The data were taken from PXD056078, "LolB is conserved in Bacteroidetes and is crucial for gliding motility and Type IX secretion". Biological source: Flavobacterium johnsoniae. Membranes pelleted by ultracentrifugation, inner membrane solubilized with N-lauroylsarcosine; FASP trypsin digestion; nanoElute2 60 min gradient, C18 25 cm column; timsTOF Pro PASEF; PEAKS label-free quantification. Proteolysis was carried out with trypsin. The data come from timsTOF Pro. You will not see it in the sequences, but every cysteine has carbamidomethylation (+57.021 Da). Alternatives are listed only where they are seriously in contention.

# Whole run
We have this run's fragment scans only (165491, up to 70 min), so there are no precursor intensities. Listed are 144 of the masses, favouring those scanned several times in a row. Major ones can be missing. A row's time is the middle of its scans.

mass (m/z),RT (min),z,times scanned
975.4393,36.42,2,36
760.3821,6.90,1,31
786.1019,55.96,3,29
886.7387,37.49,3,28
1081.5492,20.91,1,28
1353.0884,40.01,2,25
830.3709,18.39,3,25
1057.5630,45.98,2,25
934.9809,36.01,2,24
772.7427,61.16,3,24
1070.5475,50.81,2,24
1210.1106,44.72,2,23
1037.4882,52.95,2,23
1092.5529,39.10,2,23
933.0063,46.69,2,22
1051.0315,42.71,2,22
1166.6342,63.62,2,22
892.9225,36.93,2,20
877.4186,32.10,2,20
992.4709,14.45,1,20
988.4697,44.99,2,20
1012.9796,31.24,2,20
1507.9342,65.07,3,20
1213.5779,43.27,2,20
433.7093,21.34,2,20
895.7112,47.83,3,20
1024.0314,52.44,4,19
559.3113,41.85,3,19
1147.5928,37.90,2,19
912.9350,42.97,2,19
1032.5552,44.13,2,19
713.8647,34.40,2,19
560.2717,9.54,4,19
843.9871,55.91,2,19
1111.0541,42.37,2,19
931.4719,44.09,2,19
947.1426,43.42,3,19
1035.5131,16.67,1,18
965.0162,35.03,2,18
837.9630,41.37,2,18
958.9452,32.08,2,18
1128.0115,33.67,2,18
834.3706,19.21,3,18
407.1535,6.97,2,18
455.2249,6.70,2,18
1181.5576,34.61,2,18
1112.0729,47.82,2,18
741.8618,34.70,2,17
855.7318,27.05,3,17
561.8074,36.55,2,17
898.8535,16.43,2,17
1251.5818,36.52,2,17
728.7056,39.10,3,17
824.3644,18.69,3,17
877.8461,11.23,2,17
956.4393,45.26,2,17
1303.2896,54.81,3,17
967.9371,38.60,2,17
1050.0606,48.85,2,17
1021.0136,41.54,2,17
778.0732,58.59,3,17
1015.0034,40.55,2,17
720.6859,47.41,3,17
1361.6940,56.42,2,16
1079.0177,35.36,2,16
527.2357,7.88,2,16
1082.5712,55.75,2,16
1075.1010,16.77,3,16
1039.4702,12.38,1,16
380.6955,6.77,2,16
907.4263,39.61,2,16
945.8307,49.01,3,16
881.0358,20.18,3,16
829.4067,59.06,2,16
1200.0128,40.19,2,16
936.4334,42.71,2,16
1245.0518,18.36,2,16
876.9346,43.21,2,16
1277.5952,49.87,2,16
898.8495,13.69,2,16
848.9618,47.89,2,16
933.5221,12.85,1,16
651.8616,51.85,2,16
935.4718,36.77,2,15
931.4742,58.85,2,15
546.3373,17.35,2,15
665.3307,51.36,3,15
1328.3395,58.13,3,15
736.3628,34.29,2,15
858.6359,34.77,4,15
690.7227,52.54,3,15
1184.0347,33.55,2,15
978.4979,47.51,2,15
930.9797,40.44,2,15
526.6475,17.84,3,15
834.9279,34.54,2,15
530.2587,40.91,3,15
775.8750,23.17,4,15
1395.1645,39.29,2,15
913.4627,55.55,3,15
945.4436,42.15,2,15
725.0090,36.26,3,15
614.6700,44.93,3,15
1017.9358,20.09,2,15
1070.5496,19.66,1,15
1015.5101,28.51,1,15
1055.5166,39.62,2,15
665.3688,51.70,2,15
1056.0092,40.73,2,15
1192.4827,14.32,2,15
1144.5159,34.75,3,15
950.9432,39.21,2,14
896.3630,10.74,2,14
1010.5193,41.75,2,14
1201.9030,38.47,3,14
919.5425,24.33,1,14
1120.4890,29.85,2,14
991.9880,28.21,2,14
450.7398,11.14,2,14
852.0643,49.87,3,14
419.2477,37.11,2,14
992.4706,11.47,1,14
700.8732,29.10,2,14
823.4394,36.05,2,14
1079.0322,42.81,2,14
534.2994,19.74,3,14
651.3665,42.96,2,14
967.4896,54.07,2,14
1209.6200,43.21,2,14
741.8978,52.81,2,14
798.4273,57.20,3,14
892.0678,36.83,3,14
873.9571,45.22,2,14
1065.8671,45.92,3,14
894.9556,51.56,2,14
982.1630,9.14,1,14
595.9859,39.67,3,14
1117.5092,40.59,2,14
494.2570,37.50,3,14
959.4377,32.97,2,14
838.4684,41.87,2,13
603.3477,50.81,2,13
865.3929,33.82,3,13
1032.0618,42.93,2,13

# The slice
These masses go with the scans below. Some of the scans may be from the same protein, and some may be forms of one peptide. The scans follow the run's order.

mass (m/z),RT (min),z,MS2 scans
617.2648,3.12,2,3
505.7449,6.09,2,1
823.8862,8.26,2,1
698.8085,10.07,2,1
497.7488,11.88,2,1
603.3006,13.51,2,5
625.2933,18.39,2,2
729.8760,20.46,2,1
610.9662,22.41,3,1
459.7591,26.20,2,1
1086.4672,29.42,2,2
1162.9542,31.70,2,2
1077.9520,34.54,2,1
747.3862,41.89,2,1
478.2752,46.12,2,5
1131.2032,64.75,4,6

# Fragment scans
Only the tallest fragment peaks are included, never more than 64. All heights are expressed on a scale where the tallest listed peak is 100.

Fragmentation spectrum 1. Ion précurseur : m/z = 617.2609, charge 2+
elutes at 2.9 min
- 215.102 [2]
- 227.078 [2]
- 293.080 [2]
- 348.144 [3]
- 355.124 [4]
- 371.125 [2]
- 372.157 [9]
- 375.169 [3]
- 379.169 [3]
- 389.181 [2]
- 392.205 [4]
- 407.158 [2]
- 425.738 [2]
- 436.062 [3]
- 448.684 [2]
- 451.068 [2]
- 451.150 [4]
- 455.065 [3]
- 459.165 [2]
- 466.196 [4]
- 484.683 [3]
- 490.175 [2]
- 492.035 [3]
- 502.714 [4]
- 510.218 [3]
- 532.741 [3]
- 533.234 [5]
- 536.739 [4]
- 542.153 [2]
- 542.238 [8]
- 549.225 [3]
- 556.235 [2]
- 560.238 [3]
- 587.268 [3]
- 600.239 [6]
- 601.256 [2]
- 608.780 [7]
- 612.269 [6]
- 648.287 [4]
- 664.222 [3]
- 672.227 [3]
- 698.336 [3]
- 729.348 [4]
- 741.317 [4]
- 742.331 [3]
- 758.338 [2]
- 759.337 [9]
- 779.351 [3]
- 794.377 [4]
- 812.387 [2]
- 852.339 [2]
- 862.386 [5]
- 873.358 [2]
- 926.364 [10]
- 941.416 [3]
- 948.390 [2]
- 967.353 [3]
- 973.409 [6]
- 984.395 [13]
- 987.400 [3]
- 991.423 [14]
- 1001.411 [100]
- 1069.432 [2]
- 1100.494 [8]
Best hit: NQEKEEQDVD
Confidence in the match: very high, 99%
Source protein: Uncharacterized protein (SAMN05444388_105253, A0A1M5P6T6)
Annotated peaks: b8 = 1001.411 | y8 = 991.423 | b8-NH3 = 984.395 | b3 = 372.157 | b9 = 1100.494 | b9-NH3²⁺ = 542.238 | y8-H2O = 973.409 | b5-NH3 = 612.269 | y7 = 862.386 | b3-NH3 = 355.124 | b6-NH3 = 741.317 | y3 = 348.144 | y9²⁺ = 560.238 | y4-NH3 = 459.165 | b6 = 758.338 | y2-H2O = 215.102

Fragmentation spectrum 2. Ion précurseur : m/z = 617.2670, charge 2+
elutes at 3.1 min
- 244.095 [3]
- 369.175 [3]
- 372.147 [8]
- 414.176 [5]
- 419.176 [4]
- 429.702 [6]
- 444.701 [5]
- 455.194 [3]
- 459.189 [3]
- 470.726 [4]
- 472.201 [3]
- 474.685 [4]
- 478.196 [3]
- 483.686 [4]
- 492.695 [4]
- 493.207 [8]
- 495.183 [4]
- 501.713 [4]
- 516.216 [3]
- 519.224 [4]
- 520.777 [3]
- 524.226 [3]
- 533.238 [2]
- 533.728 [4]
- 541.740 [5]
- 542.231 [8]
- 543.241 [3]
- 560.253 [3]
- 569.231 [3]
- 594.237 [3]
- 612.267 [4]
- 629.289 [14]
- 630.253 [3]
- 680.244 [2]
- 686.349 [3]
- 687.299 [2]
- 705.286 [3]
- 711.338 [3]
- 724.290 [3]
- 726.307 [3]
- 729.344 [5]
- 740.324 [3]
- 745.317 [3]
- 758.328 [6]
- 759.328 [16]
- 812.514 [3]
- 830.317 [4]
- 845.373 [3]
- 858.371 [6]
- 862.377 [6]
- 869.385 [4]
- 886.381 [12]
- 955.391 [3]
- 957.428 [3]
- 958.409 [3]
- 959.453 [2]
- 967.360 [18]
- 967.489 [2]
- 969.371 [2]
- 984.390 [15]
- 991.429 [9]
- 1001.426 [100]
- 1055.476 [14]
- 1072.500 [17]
The same precursor as scan 1 and at about the same time. The peaks in common include that scan's b3, b6, b8, y7 and y8.
Best hit: NQEKEEQDVD
Confidence in the match: very high, 99%
Source protein: Uncharacterized protein (SAMN05444388_105253, A0A1M5P6T6)
Annotated peaks: b8 = 1001.426 | b8-NH3 = 984.390 | b5 = 629.289 | b7 = 886.381 | y8 = 991.429 | b3 = 372.147 | b9-NH3²⁺ = 542.231 | b6 = 758.328 | y7 = 862.377 | b9-H2O²⁺ = 541.740 | b5-NH3 = 612.267 | b8-NH3²⁺ = 492.695 | int EQDV = 472.201 | b6-H2O = 740.324 | y9²⁺ = 560.253 | int QD = 244.095

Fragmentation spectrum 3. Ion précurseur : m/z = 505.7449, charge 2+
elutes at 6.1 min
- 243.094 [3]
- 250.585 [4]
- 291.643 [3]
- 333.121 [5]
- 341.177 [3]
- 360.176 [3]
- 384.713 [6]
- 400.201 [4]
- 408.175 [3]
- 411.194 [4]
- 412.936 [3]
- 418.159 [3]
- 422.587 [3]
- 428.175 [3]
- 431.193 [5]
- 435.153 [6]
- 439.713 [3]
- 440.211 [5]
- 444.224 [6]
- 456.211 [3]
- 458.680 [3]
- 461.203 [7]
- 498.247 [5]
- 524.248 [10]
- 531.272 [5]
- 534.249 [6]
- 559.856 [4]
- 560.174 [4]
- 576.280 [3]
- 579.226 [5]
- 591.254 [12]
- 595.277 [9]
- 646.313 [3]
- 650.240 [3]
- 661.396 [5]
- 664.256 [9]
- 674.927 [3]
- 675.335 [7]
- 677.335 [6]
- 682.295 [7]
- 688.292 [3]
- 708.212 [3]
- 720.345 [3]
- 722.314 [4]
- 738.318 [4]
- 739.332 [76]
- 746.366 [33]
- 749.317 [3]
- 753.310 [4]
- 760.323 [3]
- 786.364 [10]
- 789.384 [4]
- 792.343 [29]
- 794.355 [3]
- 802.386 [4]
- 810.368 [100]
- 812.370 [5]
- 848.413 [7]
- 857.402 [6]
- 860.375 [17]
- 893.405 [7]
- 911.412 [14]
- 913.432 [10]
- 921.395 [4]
Best hit: VTAGSAEM(+15.99)TK
Confidence in the match: very high, 99%
Source protein: Ferredoxin (Fjoh_1048, A5FL38)
Annotated peaks: y8 = 810.368 | y7 = 739.332 | y8-CH4SO = 746.366 | y9 = 911.412 | y5 = 595.277 | y9-H2O = 893.405 | y7-CH4SO = 675.335 | int SAEM(+15.99) = 435.153 | y9²⁺ = 456.211

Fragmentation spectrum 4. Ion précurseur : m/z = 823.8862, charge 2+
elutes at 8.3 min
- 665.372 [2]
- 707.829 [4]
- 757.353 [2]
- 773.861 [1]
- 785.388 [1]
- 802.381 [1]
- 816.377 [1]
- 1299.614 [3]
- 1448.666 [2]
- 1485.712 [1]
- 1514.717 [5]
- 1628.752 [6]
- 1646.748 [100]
Best hit: TPSKNQEKEEQDVD
Confidence in the match: high, 90%
Source protein: Uncharacterized protein (SAMN05444388_105253, A0A1M5P6T6)
Annotated peaks: precursor = 1646.748 | b12²⁺ = 707.829 | b11 = 1299.614 | b13²⁺ = 757.353 | y12 = 1448.666 | b7 = 785.388

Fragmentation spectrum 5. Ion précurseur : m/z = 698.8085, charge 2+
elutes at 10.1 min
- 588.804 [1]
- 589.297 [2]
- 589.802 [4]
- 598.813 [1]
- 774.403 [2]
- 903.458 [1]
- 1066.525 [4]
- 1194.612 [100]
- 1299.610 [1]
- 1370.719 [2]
Best hit: unknown

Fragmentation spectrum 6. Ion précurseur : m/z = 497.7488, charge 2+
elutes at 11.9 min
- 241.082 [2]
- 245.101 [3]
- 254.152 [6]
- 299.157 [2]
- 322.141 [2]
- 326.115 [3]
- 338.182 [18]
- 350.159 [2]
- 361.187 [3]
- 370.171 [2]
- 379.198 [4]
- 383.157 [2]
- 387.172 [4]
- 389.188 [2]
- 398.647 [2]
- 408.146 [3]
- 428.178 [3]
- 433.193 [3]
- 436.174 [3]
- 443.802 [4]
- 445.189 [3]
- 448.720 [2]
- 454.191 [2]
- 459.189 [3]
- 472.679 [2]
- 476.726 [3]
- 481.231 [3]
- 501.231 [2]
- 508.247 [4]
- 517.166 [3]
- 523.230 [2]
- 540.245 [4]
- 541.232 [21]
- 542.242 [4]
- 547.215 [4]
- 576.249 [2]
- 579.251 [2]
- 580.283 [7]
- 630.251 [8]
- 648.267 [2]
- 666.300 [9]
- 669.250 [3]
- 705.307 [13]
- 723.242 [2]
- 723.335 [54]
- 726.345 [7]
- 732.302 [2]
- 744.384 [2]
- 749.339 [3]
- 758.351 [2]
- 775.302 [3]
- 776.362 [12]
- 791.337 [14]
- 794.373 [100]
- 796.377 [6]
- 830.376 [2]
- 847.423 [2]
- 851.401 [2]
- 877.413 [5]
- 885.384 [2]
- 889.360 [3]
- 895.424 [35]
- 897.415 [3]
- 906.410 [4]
Against scan 3, this peptide measures about 15.99 Da lighter. Shifted by that mass: that scan's y7 to 723.335, y8 to 794.373, y9 to 895.424.
Best hit: VTAGSAEMTK
Confidence in the match: very high, 99%
Source protein: Ferredoxin (Fjoh_1048, A5FL38)
Annotated peaks: y8 = 794.373 | y7 = 723.335 | y9 = 895.424 | y8-H2O = 776.362 | y6 = 666.300 | b3-H2O = 254.152 | y9-H2O = 877.413 | y4 = 508.247 | y3 = 379.198 | y3-H2O = 361.187 | b9-H2O = 830.376

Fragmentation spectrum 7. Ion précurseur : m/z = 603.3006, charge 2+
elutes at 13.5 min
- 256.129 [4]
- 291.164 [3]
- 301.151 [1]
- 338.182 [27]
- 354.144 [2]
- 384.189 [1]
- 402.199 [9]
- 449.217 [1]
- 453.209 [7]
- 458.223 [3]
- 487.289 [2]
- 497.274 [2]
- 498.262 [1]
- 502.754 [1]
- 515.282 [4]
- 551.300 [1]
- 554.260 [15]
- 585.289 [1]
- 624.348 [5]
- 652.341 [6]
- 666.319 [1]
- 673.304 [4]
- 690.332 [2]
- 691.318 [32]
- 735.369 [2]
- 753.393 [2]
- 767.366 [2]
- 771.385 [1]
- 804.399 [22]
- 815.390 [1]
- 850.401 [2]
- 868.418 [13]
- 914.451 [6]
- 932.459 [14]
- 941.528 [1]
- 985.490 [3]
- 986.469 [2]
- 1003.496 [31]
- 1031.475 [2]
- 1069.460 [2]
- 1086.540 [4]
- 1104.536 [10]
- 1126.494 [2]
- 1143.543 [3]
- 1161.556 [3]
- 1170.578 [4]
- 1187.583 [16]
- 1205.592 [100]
Best hit: no confident match
Some peaks fit a peptide that may have been co-isolated: TTAQIHTNYR/2 at m/z 602.81, with y2 = 338.182 | b4 = 402.199 | b5 = 515.282 | b6 = 652.341 | y5 = 690.332 | b7 = 753.393

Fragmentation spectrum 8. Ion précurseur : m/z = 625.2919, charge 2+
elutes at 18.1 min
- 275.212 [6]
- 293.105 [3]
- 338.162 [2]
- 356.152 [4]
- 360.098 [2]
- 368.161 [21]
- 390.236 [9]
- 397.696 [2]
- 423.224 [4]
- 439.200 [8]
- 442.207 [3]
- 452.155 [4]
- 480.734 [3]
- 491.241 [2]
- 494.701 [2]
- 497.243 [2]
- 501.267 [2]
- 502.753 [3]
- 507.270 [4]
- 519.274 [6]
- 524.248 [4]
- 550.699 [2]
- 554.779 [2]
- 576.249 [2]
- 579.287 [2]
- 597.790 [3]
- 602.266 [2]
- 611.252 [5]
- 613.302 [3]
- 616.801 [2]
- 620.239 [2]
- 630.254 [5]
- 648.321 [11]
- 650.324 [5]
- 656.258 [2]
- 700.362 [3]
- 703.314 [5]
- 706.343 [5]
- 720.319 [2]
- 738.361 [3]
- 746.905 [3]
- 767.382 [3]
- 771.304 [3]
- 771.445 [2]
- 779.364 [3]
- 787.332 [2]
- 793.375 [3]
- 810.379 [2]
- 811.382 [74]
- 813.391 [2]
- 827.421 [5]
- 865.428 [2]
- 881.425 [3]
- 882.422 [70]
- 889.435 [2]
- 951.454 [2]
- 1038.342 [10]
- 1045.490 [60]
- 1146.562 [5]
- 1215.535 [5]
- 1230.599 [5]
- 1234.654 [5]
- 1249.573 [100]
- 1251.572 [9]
Best hit: no peptide assigned

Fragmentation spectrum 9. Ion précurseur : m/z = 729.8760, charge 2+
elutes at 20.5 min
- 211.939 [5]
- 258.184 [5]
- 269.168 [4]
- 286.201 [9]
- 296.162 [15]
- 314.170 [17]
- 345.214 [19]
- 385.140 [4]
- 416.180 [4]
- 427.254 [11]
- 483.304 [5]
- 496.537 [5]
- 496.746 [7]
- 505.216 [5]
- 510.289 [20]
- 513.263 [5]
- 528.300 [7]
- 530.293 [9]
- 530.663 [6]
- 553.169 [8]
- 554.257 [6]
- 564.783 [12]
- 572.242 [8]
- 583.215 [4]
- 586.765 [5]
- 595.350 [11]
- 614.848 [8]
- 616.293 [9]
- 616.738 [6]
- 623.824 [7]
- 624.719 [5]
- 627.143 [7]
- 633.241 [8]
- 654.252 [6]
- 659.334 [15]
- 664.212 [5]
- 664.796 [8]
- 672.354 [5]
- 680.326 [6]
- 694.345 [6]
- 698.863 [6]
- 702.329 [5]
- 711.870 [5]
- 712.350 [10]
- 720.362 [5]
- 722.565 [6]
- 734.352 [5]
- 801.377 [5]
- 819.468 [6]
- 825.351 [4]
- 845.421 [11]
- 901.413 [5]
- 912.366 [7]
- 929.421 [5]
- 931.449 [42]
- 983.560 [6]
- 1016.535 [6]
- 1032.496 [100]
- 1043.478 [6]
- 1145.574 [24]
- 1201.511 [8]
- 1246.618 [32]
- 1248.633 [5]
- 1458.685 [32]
Best hit: no reliable match

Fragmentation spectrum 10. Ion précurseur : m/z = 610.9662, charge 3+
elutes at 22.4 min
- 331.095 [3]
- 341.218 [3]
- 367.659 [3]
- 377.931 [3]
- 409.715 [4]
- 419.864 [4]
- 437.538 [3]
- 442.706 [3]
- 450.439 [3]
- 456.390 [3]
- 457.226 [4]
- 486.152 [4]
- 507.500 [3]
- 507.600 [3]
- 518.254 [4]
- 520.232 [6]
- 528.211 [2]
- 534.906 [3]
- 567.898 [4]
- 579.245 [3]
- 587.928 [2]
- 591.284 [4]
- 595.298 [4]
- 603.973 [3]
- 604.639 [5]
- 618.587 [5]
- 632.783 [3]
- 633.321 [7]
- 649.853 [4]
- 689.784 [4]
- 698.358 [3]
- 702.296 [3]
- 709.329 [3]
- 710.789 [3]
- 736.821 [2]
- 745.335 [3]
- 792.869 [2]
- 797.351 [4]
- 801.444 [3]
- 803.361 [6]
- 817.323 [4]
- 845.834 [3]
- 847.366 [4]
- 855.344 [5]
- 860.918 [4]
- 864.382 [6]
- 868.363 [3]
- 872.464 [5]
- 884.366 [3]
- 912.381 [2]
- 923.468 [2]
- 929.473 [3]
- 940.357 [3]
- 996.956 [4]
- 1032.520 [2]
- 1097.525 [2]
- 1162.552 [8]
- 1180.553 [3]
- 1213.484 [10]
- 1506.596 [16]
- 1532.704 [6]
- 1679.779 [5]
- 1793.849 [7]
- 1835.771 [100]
Best hit: LNDTHQSLSTTITDER
Confidence in the match: low, 45%
Could also be: INDTHQSLSTTITDER - low, 45%
I/L variants: identical fragment masses.
Source protein: Sensor histidine kinase (BKM63_19305, A0A1J7BN31)
Annotated peaks, assuming the first: y5 = 633.321 | y4 = 520.232 | b11-NH3²⁺ = 591.284 | b11-H2O = 1180.553 | b6 = 709.329 | b10 = 1097.525

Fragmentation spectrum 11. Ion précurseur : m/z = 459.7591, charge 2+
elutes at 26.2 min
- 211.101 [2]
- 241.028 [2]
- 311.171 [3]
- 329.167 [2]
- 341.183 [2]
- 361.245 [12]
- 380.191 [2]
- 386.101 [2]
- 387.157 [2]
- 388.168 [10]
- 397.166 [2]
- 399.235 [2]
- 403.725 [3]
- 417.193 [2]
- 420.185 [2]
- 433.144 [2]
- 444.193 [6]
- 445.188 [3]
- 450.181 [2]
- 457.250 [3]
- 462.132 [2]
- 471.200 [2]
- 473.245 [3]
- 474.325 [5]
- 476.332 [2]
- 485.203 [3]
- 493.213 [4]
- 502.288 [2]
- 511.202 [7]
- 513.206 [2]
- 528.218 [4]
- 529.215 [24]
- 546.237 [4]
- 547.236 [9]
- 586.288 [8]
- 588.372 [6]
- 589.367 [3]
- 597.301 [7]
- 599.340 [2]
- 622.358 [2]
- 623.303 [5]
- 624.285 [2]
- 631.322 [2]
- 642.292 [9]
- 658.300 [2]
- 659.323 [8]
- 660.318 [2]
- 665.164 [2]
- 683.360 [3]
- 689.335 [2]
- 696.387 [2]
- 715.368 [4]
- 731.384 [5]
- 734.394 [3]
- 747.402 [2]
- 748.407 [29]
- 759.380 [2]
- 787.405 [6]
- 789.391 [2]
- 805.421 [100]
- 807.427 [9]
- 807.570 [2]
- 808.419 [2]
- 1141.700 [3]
Best hit: no confident match

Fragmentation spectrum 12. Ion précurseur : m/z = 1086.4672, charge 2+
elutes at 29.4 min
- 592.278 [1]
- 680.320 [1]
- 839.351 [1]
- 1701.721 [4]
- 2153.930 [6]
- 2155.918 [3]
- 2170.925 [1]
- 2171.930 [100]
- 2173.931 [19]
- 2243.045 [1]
Best hit: QGVDAPYSCQGGICSSCLGR
Confidence in the match: low, 60%
Could also be: something unlisted - low, 40%
Source protein: Ferredoxin (Fjoh_1048, A5FL38), if the peptide is right
Annotated peaks: precursor = 2171.930 | y15 = 1701.721 | y7 = 839.351 | y5 = 592.278

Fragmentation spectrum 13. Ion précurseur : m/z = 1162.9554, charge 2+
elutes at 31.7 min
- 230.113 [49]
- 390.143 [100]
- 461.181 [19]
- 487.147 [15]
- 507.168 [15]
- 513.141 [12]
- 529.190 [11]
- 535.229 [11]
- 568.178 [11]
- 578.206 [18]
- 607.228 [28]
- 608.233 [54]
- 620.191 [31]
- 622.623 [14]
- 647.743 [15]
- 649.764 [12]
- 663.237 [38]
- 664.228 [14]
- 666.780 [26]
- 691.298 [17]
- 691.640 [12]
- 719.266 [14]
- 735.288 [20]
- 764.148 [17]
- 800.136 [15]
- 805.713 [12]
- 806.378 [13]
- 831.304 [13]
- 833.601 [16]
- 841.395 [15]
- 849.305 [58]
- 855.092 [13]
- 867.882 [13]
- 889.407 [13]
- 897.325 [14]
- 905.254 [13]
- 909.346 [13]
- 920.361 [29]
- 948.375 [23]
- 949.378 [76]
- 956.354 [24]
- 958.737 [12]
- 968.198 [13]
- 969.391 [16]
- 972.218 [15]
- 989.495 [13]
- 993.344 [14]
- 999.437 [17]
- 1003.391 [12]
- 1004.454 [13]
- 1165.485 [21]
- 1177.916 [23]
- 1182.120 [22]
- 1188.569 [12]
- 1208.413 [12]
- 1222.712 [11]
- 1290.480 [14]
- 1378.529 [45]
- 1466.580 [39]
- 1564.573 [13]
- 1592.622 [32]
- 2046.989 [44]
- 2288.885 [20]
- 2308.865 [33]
Best hit: unidentified

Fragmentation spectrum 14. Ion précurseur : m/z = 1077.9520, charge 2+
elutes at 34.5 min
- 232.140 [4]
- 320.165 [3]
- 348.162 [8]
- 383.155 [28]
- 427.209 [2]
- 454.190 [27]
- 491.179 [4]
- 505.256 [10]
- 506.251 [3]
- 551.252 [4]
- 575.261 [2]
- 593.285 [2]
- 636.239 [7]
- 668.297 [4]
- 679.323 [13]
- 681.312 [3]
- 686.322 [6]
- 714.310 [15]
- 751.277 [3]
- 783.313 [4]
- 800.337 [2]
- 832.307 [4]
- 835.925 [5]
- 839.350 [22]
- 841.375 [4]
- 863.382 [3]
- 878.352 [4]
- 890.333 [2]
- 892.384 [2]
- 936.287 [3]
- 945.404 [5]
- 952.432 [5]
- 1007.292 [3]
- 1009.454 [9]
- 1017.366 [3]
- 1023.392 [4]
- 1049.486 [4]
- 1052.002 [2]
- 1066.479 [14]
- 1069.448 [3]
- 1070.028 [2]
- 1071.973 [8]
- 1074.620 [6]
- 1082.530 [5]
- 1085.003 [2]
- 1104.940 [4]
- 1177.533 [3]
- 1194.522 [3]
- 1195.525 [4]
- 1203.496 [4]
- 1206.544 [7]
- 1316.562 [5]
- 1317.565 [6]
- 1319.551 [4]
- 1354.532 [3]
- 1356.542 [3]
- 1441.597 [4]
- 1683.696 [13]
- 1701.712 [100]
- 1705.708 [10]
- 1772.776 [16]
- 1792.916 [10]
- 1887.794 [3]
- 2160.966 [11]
Best hit: (-17.03)-QGVDAPYSCQGGICSSCLGR
Confidence in the match: very high, 99%
Source protein: Ferredoxin (Fjoh_1048, A5FL38)
Annotated peaks: y15 = 1701.712 | b4 = 383.155 | b5 = 454.190 | y7 = 839.350 | y16 = 1772.776 | b7 = 714.310 | y10 = 1066.479 | y6 = 679.323 | y15-H2O = 1683.696 | y4 = 505.256 | y9 = 1009.454 | b13 isotope = 1317.565 | b13 = 1316.562 | y8 = 952.432 | y13 = 1441.597 | b6 = 551.252 | y2 = 232.140 | y16-NH3²⁺ = 878.352 | y11 isotope = 1195.525 | y11 = 1194.522 | y17 = 1887.794 | precursor-NH3²⁺ = 1069.448 | y5-NH3 = 575.261

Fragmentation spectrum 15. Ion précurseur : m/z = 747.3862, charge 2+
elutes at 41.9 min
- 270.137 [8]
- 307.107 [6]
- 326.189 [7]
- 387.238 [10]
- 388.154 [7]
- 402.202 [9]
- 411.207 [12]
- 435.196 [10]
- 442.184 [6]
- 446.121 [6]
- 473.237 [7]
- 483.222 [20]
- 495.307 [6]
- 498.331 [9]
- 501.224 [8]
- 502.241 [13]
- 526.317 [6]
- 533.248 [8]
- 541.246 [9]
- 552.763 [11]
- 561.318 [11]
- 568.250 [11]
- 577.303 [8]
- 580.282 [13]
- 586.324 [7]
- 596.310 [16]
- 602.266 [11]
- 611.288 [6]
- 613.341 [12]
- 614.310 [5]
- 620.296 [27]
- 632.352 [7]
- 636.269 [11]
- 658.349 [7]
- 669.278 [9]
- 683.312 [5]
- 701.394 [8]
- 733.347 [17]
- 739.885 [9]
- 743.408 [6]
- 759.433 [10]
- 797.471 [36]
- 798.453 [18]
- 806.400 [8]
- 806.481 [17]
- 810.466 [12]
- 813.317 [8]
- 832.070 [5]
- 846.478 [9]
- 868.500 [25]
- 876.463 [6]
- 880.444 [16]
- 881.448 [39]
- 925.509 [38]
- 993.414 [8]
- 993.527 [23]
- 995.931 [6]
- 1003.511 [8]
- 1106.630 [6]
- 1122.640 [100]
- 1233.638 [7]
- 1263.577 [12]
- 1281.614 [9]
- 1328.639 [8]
Best hit: EGSNLLFLSDAAEK
Confidence in the match: high, 90%
Source protein: ATP-binding cassette, subfamily B (SAMN05444388_101649, A0A1M6QFW7)
Annotated peaks: y6 = 620.296 | y9 = 993.527 | b5-H2O = 483.222 | y8 = 880.444 | b6-H2O = 596.310 | y6-H2O = 602.266 | b5 = 501.224 | y5 = 533.248 | a6 = 586.324 | a5 = 473.237 | b4 = 388.154 | y10 = 1106.630 | b6 = 614.310

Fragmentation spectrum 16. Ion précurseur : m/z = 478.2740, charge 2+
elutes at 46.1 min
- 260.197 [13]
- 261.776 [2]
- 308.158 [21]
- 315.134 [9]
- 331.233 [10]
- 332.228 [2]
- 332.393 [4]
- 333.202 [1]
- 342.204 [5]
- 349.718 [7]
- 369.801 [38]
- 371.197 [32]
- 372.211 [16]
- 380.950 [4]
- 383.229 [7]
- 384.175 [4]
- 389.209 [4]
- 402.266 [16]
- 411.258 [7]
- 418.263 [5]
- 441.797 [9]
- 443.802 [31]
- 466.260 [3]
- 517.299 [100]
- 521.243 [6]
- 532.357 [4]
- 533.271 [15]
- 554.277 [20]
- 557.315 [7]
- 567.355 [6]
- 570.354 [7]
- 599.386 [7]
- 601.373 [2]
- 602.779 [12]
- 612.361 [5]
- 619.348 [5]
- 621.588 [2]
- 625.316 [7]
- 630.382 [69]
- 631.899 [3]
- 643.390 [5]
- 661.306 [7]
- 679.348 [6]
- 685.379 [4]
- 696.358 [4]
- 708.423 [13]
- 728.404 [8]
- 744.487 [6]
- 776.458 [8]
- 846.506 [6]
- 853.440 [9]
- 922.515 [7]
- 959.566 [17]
Best hit: (-17.03)-QTILDAALK
Confidence in the match: very high, 99%
Source protein: Ferredoxin (Fjoh_1048, A5FL38)
Annotated peaks: y5 = 517.299 | y6 = 630.382 | b3-H2O = 308.158 | b5 = 554.277 | y4 = 402.266 | y2 = 260.197 | y3 = 331.233 | b6 = 625.316 | y6-H2O = 612.361 | int ILD = 342.204 | b7 = 696.358

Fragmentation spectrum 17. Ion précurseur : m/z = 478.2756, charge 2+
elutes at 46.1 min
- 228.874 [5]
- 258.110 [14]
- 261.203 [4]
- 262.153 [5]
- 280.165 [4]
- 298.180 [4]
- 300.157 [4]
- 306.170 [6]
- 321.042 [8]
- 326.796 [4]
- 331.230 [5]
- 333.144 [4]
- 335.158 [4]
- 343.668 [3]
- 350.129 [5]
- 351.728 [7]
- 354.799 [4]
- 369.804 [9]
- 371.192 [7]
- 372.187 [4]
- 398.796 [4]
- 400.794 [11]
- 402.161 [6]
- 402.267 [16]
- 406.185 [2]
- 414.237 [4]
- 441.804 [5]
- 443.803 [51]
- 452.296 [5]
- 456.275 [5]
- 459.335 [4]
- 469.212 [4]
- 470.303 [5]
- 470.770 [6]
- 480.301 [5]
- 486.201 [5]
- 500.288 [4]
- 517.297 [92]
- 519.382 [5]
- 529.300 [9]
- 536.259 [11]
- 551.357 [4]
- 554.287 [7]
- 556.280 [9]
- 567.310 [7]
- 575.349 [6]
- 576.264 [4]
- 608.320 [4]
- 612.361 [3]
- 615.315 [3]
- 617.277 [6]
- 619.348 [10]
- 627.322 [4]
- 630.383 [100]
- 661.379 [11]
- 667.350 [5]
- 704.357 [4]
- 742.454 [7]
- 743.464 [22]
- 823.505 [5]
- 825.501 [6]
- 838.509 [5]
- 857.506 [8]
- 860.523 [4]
Same precursor as scan 16 and at about the same time. The peaks in common include that scan's b5, y3, y4, y5 and y6.
Best hit: (-17.03)-QTILDAALK
Confidence in the match: very high, 99%
Source protein: Ferredoxin (Fjoh_1048, A5FL38)
Annotated peaks: y6 = 630.383 | y5 = 517.297 | y7 = 743.464 | y4 = 402.267 | int DAA = 258.110 | b5 = 554.287 | int LDAA = 371.192 | y3 = 331.230 | int LDA = 300.157 | a3 = 298.180 | y6-H2O = 612.361

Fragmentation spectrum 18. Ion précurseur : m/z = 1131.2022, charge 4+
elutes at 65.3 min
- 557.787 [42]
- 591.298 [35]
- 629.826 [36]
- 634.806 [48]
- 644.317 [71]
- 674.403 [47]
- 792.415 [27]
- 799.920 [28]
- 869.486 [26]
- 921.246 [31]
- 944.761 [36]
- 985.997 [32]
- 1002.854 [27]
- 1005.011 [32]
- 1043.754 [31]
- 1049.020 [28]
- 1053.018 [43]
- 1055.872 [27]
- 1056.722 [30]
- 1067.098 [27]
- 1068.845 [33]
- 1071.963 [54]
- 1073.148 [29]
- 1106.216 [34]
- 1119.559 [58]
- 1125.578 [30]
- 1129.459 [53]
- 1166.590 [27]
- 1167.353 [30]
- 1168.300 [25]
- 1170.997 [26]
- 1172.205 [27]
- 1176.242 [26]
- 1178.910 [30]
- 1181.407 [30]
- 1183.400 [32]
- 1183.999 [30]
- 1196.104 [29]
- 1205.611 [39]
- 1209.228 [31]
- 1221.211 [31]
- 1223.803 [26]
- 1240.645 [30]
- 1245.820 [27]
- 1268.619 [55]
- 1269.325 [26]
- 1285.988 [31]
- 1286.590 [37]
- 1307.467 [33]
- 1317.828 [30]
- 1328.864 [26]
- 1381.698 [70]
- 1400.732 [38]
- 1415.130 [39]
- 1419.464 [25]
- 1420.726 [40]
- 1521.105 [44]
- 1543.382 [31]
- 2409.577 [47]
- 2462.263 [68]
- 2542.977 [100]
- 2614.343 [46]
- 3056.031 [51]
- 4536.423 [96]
Best hit: no reliable match

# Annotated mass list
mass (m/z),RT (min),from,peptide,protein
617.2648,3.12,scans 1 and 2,NQEKEEQDVD,Uncharacterized protein (A0A1M5P6T6)
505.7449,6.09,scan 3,VTAGSAEM(+15.99)TK,Ferredoxin (A5FL38)
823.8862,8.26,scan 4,TPSKNQEKEEQDVD,Uncharacterized protein (A0A1M5P6T6)
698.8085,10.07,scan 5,not assigned,-
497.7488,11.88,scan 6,VTAGSAEMTK,Ferredoxin (A5FL38)
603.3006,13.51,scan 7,not assigned,-
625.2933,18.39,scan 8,not assigned,-
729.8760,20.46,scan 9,not assigned,-
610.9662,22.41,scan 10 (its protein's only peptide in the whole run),LNDTHQSLSTTITDER (I or L uncertain),Sensor histidine kinase (A0A1J7BN31) (rests on one peptide)
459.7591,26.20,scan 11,not assigned,-
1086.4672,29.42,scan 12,QGVDAPYSCQGGICSSCLGR (uncertain),"Ferredoxin (A5FL38), if the peptide is right"
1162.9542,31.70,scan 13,not assigned,-
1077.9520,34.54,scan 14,(-17.03)-QGVDAPYSCQGGICSSCLGR,Ferredoxin (A5FL38)
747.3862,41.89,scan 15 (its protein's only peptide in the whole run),EGSNLLFLSDAAEK,"ATP-binding cassette, subfamily B (A0A1M6QFW7) (rests on one peptide)"
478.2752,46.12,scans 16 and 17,(-17.03)-QTILDAALK,Ferredoxin (A5FL38)
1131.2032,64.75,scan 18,not assigned,-

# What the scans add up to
- Scans 1, 2 and 4: 2 peptides of Uncharacterized protein (SAMN05444388_105253, A0A1M5P6T6). These scans cover residues 40-53 of its 53 residues.
- Scans 3, 6, 14, 16 and 17: 3 peptides of Ferredoxin (Fjoh_1048, A5FL38). These scans cover residues 279-317 of its 350 residues. Scan 12 may belong here too.